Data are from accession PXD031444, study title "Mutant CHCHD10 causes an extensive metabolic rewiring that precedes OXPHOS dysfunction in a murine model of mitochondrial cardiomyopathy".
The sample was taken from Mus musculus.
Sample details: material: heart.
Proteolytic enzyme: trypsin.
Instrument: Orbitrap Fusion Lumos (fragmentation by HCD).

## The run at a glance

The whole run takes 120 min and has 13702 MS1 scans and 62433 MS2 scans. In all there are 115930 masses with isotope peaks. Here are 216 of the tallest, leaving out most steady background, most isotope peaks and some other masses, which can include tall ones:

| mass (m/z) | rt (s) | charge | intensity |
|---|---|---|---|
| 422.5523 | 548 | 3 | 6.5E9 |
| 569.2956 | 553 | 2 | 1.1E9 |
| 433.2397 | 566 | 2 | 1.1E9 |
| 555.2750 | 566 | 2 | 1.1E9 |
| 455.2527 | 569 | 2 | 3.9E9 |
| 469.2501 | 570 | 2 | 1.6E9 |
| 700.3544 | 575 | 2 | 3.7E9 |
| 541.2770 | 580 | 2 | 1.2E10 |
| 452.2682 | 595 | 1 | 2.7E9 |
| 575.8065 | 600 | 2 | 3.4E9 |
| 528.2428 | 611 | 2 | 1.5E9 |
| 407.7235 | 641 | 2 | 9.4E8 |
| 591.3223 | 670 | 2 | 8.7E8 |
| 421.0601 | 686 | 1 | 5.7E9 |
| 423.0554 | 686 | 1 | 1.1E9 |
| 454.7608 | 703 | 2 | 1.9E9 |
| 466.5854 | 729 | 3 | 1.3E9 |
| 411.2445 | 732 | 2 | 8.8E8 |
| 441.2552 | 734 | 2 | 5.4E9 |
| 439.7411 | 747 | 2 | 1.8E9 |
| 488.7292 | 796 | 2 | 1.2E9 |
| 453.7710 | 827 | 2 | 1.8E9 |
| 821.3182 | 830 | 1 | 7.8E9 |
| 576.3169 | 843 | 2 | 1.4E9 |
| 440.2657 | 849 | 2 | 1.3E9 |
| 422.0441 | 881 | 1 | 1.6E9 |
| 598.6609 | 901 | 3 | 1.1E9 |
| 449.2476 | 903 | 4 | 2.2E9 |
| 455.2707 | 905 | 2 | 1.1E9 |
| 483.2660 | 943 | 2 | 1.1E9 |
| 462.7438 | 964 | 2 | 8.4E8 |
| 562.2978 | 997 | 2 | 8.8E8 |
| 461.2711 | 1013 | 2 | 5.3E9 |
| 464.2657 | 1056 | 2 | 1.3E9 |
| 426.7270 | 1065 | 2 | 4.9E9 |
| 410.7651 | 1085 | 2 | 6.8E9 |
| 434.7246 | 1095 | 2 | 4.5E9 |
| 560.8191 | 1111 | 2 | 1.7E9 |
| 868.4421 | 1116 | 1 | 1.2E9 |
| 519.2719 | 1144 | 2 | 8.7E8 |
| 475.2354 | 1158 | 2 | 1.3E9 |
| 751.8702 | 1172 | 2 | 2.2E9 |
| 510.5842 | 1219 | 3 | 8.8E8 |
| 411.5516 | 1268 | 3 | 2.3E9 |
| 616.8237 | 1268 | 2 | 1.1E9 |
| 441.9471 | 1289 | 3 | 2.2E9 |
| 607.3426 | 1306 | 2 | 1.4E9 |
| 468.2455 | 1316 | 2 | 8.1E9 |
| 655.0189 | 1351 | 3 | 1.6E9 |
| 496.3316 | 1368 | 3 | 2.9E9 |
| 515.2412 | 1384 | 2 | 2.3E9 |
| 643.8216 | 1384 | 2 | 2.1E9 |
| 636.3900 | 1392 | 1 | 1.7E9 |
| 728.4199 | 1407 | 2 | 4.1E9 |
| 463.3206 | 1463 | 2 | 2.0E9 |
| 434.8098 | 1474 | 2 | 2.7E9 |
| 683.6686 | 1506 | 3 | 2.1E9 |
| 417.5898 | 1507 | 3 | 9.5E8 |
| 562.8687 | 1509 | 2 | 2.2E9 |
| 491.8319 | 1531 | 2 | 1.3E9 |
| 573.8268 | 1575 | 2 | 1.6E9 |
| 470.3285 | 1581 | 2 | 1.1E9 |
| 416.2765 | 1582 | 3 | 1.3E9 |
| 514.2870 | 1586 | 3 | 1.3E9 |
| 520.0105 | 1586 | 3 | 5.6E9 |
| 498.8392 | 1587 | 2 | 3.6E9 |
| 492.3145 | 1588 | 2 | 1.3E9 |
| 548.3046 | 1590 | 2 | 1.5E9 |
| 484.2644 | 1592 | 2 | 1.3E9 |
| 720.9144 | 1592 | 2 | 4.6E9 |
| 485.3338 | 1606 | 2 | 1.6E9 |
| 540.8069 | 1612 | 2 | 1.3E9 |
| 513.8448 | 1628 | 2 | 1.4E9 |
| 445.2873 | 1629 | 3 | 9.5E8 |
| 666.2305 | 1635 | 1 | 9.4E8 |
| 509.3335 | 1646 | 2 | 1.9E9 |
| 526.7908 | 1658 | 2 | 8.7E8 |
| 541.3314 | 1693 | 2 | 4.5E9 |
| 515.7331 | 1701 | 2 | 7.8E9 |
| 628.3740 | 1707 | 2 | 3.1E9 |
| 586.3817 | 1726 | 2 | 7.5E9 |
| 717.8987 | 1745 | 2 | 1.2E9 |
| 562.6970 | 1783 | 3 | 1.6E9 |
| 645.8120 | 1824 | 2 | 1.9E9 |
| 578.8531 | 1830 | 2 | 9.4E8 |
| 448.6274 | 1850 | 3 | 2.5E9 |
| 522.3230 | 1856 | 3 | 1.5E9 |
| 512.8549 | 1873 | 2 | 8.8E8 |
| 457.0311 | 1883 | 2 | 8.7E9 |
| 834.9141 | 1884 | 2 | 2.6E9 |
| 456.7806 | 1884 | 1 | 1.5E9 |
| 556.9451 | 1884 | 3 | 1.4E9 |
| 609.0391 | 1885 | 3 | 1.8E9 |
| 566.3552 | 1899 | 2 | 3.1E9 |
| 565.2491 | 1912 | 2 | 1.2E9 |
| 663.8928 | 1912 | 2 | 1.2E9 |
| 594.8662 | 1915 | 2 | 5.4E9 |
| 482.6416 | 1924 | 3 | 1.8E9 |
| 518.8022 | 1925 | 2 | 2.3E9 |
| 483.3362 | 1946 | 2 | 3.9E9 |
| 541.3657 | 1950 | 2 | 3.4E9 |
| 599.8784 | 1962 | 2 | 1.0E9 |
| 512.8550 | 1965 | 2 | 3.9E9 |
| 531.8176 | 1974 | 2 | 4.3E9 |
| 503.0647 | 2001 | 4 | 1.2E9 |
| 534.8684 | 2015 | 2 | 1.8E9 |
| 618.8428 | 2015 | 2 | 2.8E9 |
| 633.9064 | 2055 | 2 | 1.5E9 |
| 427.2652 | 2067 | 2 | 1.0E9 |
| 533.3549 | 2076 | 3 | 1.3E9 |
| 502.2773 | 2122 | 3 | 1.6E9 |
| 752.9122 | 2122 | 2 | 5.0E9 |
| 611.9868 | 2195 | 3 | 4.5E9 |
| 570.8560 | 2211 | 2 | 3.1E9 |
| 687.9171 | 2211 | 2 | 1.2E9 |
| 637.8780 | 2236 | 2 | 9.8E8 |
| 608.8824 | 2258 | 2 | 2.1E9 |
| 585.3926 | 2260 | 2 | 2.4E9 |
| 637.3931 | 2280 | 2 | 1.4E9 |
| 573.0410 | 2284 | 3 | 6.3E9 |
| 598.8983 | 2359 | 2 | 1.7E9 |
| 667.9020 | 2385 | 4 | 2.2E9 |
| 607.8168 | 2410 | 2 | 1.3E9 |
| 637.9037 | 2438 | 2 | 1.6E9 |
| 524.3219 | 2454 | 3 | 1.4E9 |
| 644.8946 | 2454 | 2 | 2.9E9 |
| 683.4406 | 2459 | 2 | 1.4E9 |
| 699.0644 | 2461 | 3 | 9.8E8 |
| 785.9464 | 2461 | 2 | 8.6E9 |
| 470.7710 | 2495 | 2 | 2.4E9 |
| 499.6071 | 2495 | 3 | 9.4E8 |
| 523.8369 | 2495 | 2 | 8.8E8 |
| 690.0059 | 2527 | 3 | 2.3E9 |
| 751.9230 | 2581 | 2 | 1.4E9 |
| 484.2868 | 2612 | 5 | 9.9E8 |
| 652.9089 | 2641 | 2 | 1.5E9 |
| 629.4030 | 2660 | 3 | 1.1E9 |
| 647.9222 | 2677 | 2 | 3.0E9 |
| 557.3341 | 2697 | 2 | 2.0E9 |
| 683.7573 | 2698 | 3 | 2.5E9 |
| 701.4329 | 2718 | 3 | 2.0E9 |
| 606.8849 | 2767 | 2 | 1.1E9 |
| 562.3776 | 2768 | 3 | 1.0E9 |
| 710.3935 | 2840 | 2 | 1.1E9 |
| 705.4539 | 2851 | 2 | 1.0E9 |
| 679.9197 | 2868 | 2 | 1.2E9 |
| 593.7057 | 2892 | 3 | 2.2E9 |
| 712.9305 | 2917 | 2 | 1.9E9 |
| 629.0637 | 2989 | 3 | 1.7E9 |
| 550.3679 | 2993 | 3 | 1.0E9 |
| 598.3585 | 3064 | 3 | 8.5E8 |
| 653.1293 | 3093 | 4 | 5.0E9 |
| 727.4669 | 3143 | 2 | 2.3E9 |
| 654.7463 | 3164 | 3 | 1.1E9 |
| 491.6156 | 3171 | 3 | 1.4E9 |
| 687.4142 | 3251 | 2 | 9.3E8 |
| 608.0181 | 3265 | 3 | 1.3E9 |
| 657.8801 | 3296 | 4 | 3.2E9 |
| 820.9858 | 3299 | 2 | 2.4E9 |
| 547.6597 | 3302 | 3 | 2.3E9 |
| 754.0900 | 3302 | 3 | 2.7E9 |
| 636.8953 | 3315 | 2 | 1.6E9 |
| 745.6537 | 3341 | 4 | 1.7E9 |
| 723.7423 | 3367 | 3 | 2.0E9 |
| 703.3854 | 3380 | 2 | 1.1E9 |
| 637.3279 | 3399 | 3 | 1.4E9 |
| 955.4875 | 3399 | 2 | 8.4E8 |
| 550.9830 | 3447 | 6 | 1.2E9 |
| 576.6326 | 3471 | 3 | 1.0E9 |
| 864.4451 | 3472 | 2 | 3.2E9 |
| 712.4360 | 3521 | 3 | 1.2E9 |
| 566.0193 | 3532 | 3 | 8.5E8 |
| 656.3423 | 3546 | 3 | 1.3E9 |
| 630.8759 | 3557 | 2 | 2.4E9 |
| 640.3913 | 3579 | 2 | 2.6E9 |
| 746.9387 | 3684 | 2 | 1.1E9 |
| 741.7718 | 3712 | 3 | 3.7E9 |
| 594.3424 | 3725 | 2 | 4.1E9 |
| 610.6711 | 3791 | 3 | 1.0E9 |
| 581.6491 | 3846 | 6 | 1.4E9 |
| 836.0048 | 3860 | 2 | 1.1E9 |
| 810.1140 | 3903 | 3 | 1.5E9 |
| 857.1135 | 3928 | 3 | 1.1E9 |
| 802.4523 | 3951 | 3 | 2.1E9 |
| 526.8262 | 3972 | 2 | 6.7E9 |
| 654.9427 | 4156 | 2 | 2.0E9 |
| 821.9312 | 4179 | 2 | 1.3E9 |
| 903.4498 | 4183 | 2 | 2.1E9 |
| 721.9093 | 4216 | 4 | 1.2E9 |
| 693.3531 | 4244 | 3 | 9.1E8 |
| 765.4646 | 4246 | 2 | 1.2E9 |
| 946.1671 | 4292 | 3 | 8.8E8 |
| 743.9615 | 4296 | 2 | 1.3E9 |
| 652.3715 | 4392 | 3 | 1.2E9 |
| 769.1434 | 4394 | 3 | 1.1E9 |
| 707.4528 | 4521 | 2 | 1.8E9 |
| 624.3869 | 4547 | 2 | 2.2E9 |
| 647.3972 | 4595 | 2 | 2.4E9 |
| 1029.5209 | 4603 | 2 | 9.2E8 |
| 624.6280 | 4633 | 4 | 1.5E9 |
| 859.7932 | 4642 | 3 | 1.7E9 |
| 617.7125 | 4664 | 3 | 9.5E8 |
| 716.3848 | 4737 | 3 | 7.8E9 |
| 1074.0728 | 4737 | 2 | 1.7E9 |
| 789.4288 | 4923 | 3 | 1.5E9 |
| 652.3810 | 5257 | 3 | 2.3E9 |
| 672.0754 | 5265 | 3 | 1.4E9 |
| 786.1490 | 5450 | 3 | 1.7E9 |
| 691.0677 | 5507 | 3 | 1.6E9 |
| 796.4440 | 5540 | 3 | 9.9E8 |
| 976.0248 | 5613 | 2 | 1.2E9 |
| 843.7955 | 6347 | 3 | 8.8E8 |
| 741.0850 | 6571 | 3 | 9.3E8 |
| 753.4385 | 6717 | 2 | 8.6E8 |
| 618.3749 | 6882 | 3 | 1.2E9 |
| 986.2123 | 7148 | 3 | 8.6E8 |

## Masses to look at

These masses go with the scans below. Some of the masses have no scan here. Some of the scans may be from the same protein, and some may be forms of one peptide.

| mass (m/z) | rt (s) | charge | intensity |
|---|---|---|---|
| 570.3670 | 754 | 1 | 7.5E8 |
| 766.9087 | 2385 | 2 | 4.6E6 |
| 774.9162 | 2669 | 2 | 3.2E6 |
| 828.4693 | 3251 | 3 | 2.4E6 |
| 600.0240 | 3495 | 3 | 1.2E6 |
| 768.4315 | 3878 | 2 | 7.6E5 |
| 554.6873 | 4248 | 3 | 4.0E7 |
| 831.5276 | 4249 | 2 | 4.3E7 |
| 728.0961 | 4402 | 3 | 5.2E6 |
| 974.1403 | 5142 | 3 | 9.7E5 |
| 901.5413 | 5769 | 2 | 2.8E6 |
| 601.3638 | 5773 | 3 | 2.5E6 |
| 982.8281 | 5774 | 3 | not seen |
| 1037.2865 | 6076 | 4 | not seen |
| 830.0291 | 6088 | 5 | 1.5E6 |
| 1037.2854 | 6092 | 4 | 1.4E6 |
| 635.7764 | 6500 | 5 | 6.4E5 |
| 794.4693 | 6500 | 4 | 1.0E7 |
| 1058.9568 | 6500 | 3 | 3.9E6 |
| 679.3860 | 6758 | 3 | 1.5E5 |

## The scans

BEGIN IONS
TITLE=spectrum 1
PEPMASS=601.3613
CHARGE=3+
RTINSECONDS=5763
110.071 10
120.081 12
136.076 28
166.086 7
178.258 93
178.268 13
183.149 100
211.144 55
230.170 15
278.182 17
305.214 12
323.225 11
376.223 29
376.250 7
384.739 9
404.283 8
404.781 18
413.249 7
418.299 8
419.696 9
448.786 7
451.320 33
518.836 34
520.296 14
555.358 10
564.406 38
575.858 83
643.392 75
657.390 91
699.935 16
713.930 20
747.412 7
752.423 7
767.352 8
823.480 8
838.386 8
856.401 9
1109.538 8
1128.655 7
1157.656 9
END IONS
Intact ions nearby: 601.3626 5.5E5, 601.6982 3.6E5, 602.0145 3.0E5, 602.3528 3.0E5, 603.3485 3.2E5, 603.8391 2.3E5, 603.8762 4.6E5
Putative IDs: {"[+304.2071]-AK[+304.2071]IDNYIPIF": 0.99}
Explained peaks: imm F (120.081) | imm Y (136.076) | y1 (166.086) | cleaved tag (305.214) | y3 (376.223) | b1 (376.250) | b2^2+ (404.781) | b4^2+ (518.836) | b5^2+ (575.858) | b6^2+ (657.390) | b7^2+ (713.930)

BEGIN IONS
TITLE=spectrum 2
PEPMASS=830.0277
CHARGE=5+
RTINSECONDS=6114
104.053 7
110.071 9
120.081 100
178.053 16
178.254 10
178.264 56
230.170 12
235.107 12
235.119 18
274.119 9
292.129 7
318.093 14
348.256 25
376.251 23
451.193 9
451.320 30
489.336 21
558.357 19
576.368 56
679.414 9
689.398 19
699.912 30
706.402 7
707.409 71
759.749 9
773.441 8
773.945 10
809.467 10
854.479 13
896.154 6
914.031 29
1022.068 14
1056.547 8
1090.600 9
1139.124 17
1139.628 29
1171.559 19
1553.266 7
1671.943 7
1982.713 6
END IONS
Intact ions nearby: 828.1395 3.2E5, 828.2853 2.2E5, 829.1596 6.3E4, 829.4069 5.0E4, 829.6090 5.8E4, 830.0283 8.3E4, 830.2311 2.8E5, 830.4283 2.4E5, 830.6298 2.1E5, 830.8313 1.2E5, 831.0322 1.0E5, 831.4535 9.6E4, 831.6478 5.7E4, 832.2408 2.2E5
Putative IDs: {"[+304.2071]-ALSMFSDDFGSFM[+15.9949]LPHSEPLAFPARPGGQGNIK[+304.2071]": 0.90}
Explained peaks: imm M (104.053) | imm H (110.071) | imm F (120.081) | int. FS (235.107) | int. PH (235.119) | int. FGS-H2O (274.119) | int. FGS (292.129) | int. SDD (318.093) | a1 (348.256) | b1 (376.251) | int. PHSE (451.193) | y1 (451.320) | b2 (489.336) | b3-H2O (558.357) | b3 (576.368) | a4 (679.414) | b4-H2O (689.398) | y11^2+ (699.912) | b4 (707.409) | y19^3+ (759.749) | y12^2+ (773.441) | y12^2+ isotope (773.945) | b5 (854.479) | y15^2+ (914.031) | y17^2+ (1022.068) | y18^2+ (1090.600) | y19^2+ (1139.124) | y19^2+ isotope (1139.628) | b8 (1171.559)

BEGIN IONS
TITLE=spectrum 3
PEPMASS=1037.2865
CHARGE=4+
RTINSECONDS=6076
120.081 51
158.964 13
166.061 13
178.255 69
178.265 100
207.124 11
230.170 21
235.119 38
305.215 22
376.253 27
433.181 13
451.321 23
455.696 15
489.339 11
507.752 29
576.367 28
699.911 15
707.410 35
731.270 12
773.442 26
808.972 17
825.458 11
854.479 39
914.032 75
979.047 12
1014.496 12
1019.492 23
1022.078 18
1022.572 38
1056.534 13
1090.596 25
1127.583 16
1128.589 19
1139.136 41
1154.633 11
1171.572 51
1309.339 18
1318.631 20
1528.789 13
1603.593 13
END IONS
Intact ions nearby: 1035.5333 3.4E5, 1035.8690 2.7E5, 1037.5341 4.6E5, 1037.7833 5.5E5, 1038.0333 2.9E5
Same neutral mass as scan 2, at another charge. Recurring here: that scan's b8, y1, y11^2+, y12^2+, y15^2+, y17^2+, y18^2+ and y19^2+.
Putative IDs: {"[+304.2071]-ALSMFSDDFGSFM[+15.9949]LPHSEPLAFPARPGGQGNIK[+304.2071]": 0.99}
Explained peaks: imm F (120.081) | int. PH-CO (207.124) | int. PH (235.119) | cleaved tag (305.215) | b1 (376.253) | y1 (451.321) | b2 (489.339) | b3 (576.367) | y11^2+ (699.911) | b4 (707.410) | y12^2+ (773.442) | y13^2+ (808.972) | b5 (854.479) | y15^2+ (914.032) | y17^2+ (1022.078) | y17^2+ isotope (1022.572) | b7 (1056.534) | y18^2+ (1090.596) | y19^2+ (1139.136) | b8 (1171.572) | b9 (1318.631)

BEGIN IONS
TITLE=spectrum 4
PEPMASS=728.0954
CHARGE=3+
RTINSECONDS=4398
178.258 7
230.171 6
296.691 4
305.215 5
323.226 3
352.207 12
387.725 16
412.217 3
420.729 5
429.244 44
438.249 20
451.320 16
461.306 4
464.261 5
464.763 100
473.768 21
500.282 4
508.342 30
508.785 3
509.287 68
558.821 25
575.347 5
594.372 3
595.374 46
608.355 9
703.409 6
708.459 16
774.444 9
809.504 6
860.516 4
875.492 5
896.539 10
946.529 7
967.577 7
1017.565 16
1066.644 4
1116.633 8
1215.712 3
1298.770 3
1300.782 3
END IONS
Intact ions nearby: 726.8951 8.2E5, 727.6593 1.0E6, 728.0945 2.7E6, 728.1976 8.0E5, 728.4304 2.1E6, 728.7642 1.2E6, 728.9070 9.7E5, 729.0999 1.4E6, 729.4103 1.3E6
Putative IDs: {"[+304.2071]-GVNQATAAVVASTISGK[+304.2071]": 0.99}
Explained peaks: cleaved tag (305.215) | y1 (451.320) | b2 (461.306) | y2 (508.342) | b3 (575.347) | y3 (595.374) | b4 (703.409) | y4 (708.459) | b5 (774.444) | y5 (809.504) | b6 (875.492) | y6 (896.539) | b7 (946.529) | y7 (967.577) | b8 (1017.565) | y8 (1066.644) | b9 (1116.633) | b10 (1215.712)

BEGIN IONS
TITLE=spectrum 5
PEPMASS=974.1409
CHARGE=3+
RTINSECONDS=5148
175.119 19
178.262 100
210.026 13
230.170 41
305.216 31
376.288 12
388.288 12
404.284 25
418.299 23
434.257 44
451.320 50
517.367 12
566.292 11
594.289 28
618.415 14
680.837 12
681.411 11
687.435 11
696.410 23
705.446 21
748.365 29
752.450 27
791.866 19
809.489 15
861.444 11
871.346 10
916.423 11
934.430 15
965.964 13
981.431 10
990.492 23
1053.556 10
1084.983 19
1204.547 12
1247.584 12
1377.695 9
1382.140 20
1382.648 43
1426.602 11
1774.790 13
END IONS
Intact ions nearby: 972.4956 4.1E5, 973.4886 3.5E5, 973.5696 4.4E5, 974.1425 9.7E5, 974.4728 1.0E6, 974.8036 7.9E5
Putative IDs: no peptide assigned

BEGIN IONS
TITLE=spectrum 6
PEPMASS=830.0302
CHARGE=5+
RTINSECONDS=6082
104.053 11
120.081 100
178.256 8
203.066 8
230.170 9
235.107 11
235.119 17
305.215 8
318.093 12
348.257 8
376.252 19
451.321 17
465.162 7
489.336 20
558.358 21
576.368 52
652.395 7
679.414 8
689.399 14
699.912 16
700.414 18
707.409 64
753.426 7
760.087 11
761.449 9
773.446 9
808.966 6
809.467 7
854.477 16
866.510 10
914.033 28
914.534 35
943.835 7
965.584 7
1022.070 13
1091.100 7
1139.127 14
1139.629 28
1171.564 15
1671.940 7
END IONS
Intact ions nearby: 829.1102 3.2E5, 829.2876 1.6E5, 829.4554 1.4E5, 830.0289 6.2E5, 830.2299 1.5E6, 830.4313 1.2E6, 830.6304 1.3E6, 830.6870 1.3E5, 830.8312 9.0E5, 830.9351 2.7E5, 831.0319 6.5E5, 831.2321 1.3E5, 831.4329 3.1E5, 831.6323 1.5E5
Same neutral mass as scan 3, at another charge and at about the same time. Shared peaks include scan 3's b8, y1, y11^2+, y12^2+, y13^2+, y15^2+, y17^2+ and y19^2+.
Putative IDs: {"[+304.2071]-ALSMFSDDFGSFM[+15.9949]LPHSEPLAFPARPGGQGNIK[+304.2071]": 0.90}
Explained peaks: imm M (104.053) | imm F (120.081) | int. SD (203.066) | int. FS (235.107) | int. PH (235.119) | cleaved tag (305.215) | int. SDD (318.093) | a1 (348.257) | b1 (376.252) | y1 (451.321) | int. FSDD (465.162) | b2 (489.336) | b3-H2O (558.358) | b3 (576.368) | a4 (679.414) | b4-H2O (689.399) | y11^2+ (699.912) | y11^2+ isotope (700.414) | b4 (707.409) | y12^2+ (773.446) | y13^2+ (808.966) | y13^2+ isotope (809.467) | b5 (854.477) | y15^2+ (914.033) | y15^2+ isotope (914.534) | y17^2+ (1022.070) | y19^2+ (1139.127) | y19^2+ isotope (1139.629) | b8 (1171.564)

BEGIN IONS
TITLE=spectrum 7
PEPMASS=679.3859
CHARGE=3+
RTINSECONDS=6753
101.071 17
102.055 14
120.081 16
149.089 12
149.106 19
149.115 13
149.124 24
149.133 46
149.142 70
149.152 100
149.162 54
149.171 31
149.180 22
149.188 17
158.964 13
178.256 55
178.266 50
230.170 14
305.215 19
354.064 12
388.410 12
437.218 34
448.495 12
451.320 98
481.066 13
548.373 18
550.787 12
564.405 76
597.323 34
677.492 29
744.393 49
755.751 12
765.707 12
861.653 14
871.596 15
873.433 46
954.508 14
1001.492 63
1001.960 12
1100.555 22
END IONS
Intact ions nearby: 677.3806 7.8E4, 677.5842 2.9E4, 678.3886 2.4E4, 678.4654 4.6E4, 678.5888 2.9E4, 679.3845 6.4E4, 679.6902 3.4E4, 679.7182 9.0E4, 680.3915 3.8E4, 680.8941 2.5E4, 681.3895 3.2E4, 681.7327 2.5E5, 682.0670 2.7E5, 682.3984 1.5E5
Putative IDs: {"[+304.2071]-YEFEQVMQLLK[+304.2071]": 0.99}
Explained peaks: imm Q (101.071) | imm E (102.055) | imm F (120.081) | cleaved tag (305.215) | y1 (451.320) | y2 (564.405) | b2 (597.323) | y3 (677.492) | b3 (744.393) | b4 (873.433) | b5 (1001.492) | b6 (1100.555)

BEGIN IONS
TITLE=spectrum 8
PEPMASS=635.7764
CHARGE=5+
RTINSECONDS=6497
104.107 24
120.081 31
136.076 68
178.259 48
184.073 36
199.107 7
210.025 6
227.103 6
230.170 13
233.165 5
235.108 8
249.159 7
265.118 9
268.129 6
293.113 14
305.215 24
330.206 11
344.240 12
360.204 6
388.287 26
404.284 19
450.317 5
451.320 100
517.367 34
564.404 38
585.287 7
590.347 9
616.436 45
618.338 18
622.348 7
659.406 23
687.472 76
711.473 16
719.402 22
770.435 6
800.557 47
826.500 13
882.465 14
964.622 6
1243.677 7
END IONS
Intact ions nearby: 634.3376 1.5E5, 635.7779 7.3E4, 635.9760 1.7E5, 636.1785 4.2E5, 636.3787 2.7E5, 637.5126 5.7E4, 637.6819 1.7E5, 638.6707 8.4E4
Putative IDs: {"[+304.2071]-VLVALYEEPEK[+304.2071]PTSALDFLK[+304.2071]": 0.90}
Explained peaks: imm F (120.081) | imm Y (136.076) | int. PT (199.107) | int. EP (227.103) | int. YE-CO (265.118) | int. YE (293.113) | cleaved tag (305.215) | b1 (404.284) | y1 (451.320) | b2 (517.367) | y2 (564.404) | int. PTSALD (585.287) | b3 (616.436) | int. PEK[+304.2071] (659.406) | b4 (687.472) | y3 (711.473) | b5 (800.557) | y4 (826.500)

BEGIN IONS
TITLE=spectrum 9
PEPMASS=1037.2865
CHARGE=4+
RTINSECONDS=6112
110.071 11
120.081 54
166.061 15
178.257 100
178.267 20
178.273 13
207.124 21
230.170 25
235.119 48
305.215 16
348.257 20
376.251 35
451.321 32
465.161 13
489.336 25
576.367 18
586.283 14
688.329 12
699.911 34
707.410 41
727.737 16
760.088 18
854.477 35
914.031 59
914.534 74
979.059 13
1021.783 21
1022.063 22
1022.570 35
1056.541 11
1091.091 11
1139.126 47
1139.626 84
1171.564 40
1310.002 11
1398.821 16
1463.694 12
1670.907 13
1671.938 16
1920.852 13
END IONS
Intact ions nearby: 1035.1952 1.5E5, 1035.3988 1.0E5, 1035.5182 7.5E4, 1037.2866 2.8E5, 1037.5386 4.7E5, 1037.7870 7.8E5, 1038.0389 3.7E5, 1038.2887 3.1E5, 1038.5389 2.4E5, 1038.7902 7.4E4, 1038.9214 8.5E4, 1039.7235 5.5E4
Same precursor as scan 3. Shared peaks include that scan's b5, b7, b8, y1, y11^2+, y15^2+, y17^2+ and y19^2+.
Putative IDs: {"[+304.2071]-ALSMFSDDFGSFM[+15.9949]LPHSEPLAFPARPGGQGNIK[+304.2071]": 0.90}
Explained peaks: imm H (110.071) | imm F (120.081) | int. PH-CO (207.124) | int. PH (235.119) | cleaved tag (305.215) | a1 (348.257) | b1 (376.251) | y1 (451.321) | int. FSDD (465.161) | b2 (489.336) | b3 (576.367) | y11^2+ (699.911) | b4 (707.410) | b5 (854.477) | y15^2+ (914.031) | y15^2+ isotope (914.534) | y17^2+ (1022.063) | y17^2+ isotope (1022.570) | b7 (1056.541) | y19^2+ (1139.126) | y19^2+ isotope (1139.626) | b8 (1171.564) | y11 (1398.821)

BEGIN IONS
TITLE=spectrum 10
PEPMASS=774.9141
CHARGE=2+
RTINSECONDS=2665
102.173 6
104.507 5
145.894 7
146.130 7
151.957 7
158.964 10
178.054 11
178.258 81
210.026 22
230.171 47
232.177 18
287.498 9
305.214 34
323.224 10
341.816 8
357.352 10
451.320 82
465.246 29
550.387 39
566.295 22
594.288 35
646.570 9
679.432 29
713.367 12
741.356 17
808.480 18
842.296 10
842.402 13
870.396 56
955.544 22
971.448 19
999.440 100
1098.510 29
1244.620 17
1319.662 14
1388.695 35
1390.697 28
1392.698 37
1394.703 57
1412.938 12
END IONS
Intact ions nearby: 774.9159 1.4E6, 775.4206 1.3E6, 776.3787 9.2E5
Putative IDs: {"[+304.2071]-C[+57.0215]EFEEVK[+304.2071]": 0.99}
Explained peaks: cleaved tag (305.214) | y1 (451.320) | b1 (465.246) | y2 (550.387) | a2 (566.295) | b2 (594.288) | y3 (679.432) | a3 (713.367) | b3 (741.356) | y4 (808.480) | a4 (842.402) | b4 (870.396) | y5 (955.544) | a5 (971.448) | b5 (999.440) | b6 (1098.510)

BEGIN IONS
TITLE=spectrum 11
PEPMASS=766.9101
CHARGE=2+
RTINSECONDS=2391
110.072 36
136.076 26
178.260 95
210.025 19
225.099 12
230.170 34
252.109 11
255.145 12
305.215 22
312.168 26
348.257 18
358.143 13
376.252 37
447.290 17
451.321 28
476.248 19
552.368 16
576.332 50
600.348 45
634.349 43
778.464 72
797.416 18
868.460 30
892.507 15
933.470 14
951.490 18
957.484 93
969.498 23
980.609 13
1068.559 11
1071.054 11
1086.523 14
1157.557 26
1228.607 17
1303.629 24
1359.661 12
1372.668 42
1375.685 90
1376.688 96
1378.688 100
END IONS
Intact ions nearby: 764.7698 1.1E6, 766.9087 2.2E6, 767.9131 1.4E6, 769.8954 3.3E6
Putative IDs: {"[+304.2071]-AAEPMEASLGPR": 0.90}
Explained peaks: y2-NH3 (255.145) | cleaved tag (305.215) | y3-NH3 (312.168) | a1 (348.257) | int. EPM (358.143) | b1 (376.252) | b2 (447.290) | b3 (576.332) | y6 (600.348) | b6 (933.470) | y9 (957.484) | y10 (1086.523) | y11 (1157.557)
Looks chimeric with: [+304.2071]-ASGNYATVISHNPETK[+304.2071] [z=3] - y1 (451.321) | y2 (552.368) | b4 (634.349) | y4 (778.464) | b5 (797.416) | y5 (892.507) | b7 (969.498) | b8 (1068.559)

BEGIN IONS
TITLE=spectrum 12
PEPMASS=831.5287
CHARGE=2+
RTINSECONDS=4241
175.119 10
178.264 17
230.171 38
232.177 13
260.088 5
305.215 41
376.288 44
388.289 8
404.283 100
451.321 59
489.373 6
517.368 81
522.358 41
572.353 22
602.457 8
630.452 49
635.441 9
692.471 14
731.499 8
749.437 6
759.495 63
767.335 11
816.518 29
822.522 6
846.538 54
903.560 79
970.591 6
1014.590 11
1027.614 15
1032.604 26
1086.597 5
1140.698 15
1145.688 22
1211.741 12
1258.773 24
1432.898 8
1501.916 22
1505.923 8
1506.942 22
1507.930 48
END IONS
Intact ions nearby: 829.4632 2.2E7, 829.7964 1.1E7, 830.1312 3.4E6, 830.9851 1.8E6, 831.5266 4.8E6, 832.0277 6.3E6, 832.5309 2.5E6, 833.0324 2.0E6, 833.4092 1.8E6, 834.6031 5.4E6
Putative IDs: {"[+304.2071]-VLLEGPGGLAK[+304.2071]": 0.99}
Explained peaks: cleaved tag (305.215) | a1 (376.288) | b1 (404.283) | y1 (451.321) | a2 (489.373) | b2 (517.368) | y2 (522.358) | a3 (602.457) | b3 (630.452) | y3 (635.441) | y4 (692.471) | a4 (731.499) | b4 (759.495) | b5 (816.518) | precursor-H2O^2+ (822.522) | y6 (846.538) | y7 (903.560) | b7 (970.591) | y8-H2O (1014.590) | b8 (1027.614) | y8 (1032.604) | b9 (1140.698) | y9 (1145.688) | b10 (1211.741) | y10 (1258.773)

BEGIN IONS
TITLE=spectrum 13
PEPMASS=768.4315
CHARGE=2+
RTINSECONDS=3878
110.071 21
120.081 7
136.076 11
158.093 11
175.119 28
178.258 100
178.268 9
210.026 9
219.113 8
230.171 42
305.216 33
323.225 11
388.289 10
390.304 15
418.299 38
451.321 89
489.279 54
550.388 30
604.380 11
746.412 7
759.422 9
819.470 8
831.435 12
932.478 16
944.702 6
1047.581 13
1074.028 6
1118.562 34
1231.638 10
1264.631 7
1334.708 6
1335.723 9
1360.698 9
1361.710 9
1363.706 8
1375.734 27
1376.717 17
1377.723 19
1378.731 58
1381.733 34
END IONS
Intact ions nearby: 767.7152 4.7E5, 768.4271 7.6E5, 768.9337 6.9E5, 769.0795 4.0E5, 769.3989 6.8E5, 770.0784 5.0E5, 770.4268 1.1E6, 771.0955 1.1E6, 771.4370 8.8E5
Putative IDs: {"[+304.2071]-LWTGGLDNTVR": 0.99}
Explained peaks: y1-NH3 (158.093) | y1 (175.119) | cleaved tag (305.216) | a1 (390.304) | b1 (418.299) | y4 (489.279) | b2 (604.380) | precursor-H2O^2+ (759.422) | b5 (819.470) | y8 (831.435) | y9 (932.478) | b7 (1047.581) | y10 (1118.562)

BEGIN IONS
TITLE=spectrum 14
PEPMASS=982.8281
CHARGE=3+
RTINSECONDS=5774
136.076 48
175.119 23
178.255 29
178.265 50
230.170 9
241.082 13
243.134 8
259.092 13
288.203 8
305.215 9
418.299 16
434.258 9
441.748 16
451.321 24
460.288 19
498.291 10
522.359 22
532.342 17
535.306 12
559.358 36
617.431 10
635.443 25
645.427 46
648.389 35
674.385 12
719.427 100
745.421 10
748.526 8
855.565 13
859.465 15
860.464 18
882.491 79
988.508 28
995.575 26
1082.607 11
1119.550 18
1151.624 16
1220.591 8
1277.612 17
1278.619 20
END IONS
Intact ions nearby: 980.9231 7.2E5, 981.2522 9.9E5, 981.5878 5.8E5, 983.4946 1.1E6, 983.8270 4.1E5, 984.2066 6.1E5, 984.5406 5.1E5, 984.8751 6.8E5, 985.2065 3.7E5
Putative IDs: {"[+304.2071]-ETLAYLSSLEEEGTMENADVTALR": 0.99}
Explained peaks: imm Y (136.076) | y1 (175.119) | int. EE-H2O (241.082) | int. LE (243.134) | int. EE (259.092) | y2 (288.203) | cleaved tag (305.215) | b1 (434.258) | y4 (460.288) | b2 (535.306) | y5 (559.358) | b3 (648.389) | y6 (674.385) | b4 (719.427) | y7 (745.421) | y8 (859.465) | b5 (882.491) | y9 (988.508) | b6 (995.575) | b7 (1082.607) | y10 (1119.550) | b8-H2O (1151.624) | y11 (1220.591) | y12 (1277.612) | y12 isotope (1278.619)

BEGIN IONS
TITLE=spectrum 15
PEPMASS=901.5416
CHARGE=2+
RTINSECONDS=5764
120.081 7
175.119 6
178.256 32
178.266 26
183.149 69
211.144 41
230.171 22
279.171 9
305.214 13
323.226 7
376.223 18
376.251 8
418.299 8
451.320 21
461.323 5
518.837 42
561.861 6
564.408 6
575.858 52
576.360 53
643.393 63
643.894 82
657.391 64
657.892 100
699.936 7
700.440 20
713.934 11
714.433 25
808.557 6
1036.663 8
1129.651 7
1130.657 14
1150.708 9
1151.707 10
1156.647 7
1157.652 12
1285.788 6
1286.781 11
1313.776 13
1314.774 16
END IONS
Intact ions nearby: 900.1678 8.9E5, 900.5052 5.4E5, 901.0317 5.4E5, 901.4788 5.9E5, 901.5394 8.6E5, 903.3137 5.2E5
The same neutral mass as scan 1, in a different charge state and at about the same time. Shared peaks include that scan's b1, b5^2+, b6^2+, b7^2+ and y3.
Putative IDs: {"[+304.2071]-AK[+304.2071]IDNYIPIF": 0.99}
Explained peaks: imm F (120.081) | y2 (279.171) | cleaved tag (305.214) | y3 (376.223) | b1 (376.251) | b5^2+ (575.858) | b5^2+ isotope (576.360) | b6^2+ (657.391) | b6^2+ isotope (657.892) | b7^2+ (713.934) | b2 (808.557) | b4 (1036.663) | b5 (1150.708) | b5 isotope (1151.707) | b6 (1313.776) | b6 isotope (1314.774)

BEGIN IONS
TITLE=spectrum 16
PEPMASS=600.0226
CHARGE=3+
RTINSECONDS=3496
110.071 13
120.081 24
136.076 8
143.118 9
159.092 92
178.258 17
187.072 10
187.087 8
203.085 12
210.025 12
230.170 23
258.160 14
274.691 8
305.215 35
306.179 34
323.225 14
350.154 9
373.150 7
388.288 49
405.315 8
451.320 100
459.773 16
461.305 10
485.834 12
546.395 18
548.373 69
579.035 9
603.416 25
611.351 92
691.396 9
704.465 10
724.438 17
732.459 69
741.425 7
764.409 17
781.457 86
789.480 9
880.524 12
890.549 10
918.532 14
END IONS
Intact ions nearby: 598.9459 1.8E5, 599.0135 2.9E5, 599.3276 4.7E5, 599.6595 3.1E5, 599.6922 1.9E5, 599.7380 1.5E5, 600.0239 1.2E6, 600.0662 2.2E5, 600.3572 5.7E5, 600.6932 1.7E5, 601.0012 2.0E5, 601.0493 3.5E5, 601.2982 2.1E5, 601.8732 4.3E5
Putative IDs: {"K[+304.2071]LGEWVGLC[+57.0215]K[+304.2071]": 0.95}
Explained peaks: imm W (159.092) | int. GE (187.072) | cleaved tag (305.215) | y2^2+ (306.179) | int. GEW (373.150) | a1 (405.315) | y1 (451.320) | b5^2+ (459.773) | b2 (546.395) | b3 (603.416) | y2 (611.351) | a4 (704.465) | y3 (724.438) | b4 (732.459) | y4 (781.457) | y5 (880.524) | a5 (890.549) | b5 (918.532)

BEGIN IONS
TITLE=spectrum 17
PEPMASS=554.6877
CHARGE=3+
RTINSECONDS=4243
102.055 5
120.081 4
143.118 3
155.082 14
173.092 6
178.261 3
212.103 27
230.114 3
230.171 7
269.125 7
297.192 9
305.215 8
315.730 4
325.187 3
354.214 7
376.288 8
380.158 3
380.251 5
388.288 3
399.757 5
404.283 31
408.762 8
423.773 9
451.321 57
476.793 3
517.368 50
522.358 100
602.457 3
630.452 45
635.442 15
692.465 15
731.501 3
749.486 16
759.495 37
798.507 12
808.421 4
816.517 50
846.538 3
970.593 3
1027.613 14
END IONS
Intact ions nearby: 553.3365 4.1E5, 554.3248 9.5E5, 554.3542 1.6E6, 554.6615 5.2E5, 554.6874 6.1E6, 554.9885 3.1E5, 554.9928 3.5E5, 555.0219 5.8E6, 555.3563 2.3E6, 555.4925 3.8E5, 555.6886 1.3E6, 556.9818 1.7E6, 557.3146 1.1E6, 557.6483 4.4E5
Same neutral mass as scan 12, in a different charge state and at about the same time. Shared peaks include scan 12's b5, b7, b8, y1, y2, y3, y4 and y6.
Putative IDs: {"[+304.2071]-VLLEGPGGLAK[+304.2071]": 0.99}
Explained peaks: imm E (102.055) | int. GP (155.082) | int. GPG (212.103) | int. GPGG (269.125) | cleaved tag (305.215) | int. PGGL (325.187) | a1 (376.288) | b1 (404.283) | y6^2+ (423.773) | y1 (451.321) | b2 (517.368) | y2 (522.358) | a3 (602.457) | b3 (630.452) | y3 (635.442) | y4 (692.465) | a4 (731.501) | y5 (749.486) | b4 (759.495) | b5-H2O (798.507) | b5 (816.517) | y6 (846.538) | b7 (970.593) | b8 (1027.613)

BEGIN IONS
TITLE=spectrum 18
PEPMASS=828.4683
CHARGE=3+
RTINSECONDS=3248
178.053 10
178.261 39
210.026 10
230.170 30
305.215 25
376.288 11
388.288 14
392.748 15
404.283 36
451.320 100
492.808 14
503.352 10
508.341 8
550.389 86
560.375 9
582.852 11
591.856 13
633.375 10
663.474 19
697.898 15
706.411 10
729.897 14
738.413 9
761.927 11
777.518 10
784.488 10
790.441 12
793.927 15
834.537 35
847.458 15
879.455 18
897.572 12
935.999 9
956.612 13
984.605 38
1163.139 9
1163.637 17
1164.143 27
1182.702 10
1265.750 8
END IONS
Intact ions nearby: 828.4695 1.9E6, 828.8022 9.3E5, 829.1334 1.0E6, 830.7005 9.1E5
Putative IDs: {"[+304.2071]-VVGC[+57.0215]SC[+57.0215]VVVK[+304.2071]DYGK[+304.2071] picked at isotope +1": 0.40, "none of these": 0.60}
Explained peaks: cleaved tag (305.215) | a1 (376.288) | b1 (404.283) | y1 (451.320) | b2 (503.352) | y2 (508.341) | b3 (560.375)

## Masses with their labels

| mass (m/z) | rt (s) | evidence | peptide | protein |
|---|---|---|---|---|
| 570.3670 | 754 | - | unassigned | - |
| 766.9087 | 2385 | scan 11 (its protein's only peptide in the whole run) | [+304.2071]-AAEPMEASLGPR | Txndc15 (rests on one peptide) |
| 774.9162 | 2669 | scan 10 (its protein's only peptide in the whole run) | [+304.2071]-C[+57.0215]EFEEVK[+304.2071] | Mrpl16 (rests on one peptide) |
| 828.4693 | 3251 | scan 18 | [+304.2071]-VVGC[+57.0215]SC[+57.0215]VVVK[+304.2071]DYGK[+304.2071] picked at isotope +1 (only a guess) | Rps12, if the peptide is right |
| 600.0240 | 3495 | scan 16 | K[+304.2071]LGEWVGLC[+57.0215]K[+304.2071] | Rps12 |
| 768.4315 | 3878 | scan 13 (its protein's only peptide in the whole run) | [+304.2071]-LWTGGLDNTVR | Tle1 (or a close relative) (rests on one peptide) |
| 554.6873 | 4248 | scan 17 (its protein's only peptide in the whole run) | [+304.2071]-VLLEGPGGLAK[+304.2071] | Asph (or a close relative) (rests on one peptide) |
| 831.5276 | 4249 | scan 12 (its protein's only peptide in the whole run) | [+304.2071]-VLLEGPGGLAK[+304.2071] | Asph (or a close relative) (rests on one peptide) |
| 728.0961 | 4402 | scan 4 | [+304.2071]-GVNQATAAVVASTISGK[+304.2071] | Hip1 |
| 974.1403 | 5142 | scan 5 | unassigned | - |
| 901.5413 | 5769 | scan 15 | [+304.2071]-AK[+304.2071]IDNYIPIF | Atp6v0d1 |
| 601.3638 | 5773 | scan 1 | [+304.2071]-AK[+304.2071]IDNYIPIF | Atp6v0d1 |
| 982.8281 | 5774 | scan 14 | [+304.2071]-ETLAYLSSLEEEGTMENADVTALR | Hip1 |
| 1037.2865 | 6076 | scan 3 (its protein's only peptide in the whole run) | [+304.2071]-ALSMFSDDFGSFM[+15.9949]LPHSEPLAFPARPGGQGNIK[+304.2071] | Hspb7 (rests on one peptide) |
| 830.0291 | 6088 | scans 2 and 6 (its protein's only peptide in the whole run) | [+304.2071]-ALSMFSDDFGSFM[+15.9949]LPHSEPLAFPARPGGQGNIK[+304.2071] | Hspb7 (rests on one peptide) |
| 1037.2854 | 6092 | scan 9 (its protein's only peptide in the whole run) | [+304.2071]-ALSMFSDDFGSFM[+15.9949]LPHSEPLAFPARPGGQGNIK[+304.2071] | Hspb7 (rests on one peptide) |
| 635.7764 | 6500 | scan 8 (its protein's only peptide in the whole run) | [+304.2071]-VLVALYEEPEK[+304.2071]PTSALDFLK[+304.2071] | Mycbp (rests on one peptide) |
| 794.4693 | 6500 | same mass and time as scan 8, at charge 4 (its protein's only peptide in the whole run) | [+304.2071]-VLVALYEEPEK[+304.2071]PTSALDFLK[+304.2071] | Mycbp (rests on one peptide) |
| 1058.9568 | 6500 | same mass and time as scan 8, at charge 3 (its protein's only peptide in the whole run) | [+304.2071]-VLVALYEEPEK[+304.2071]PTSALDFLK[+304.2071] | Mycbp (rests on one peptide) |
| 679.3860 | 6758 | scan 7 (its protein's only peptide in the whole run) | [+304.2071]-YEFEQVMQLLK[+304.2071] | Immt (rests on one peptide) |

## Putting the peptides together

- Scans 4 and 14: 2 peptides of Huntingtin-interacting protein 1 (Hip1, Q8VD75). These scans cover residues 723-746 and 933-949 of its 1029 residues.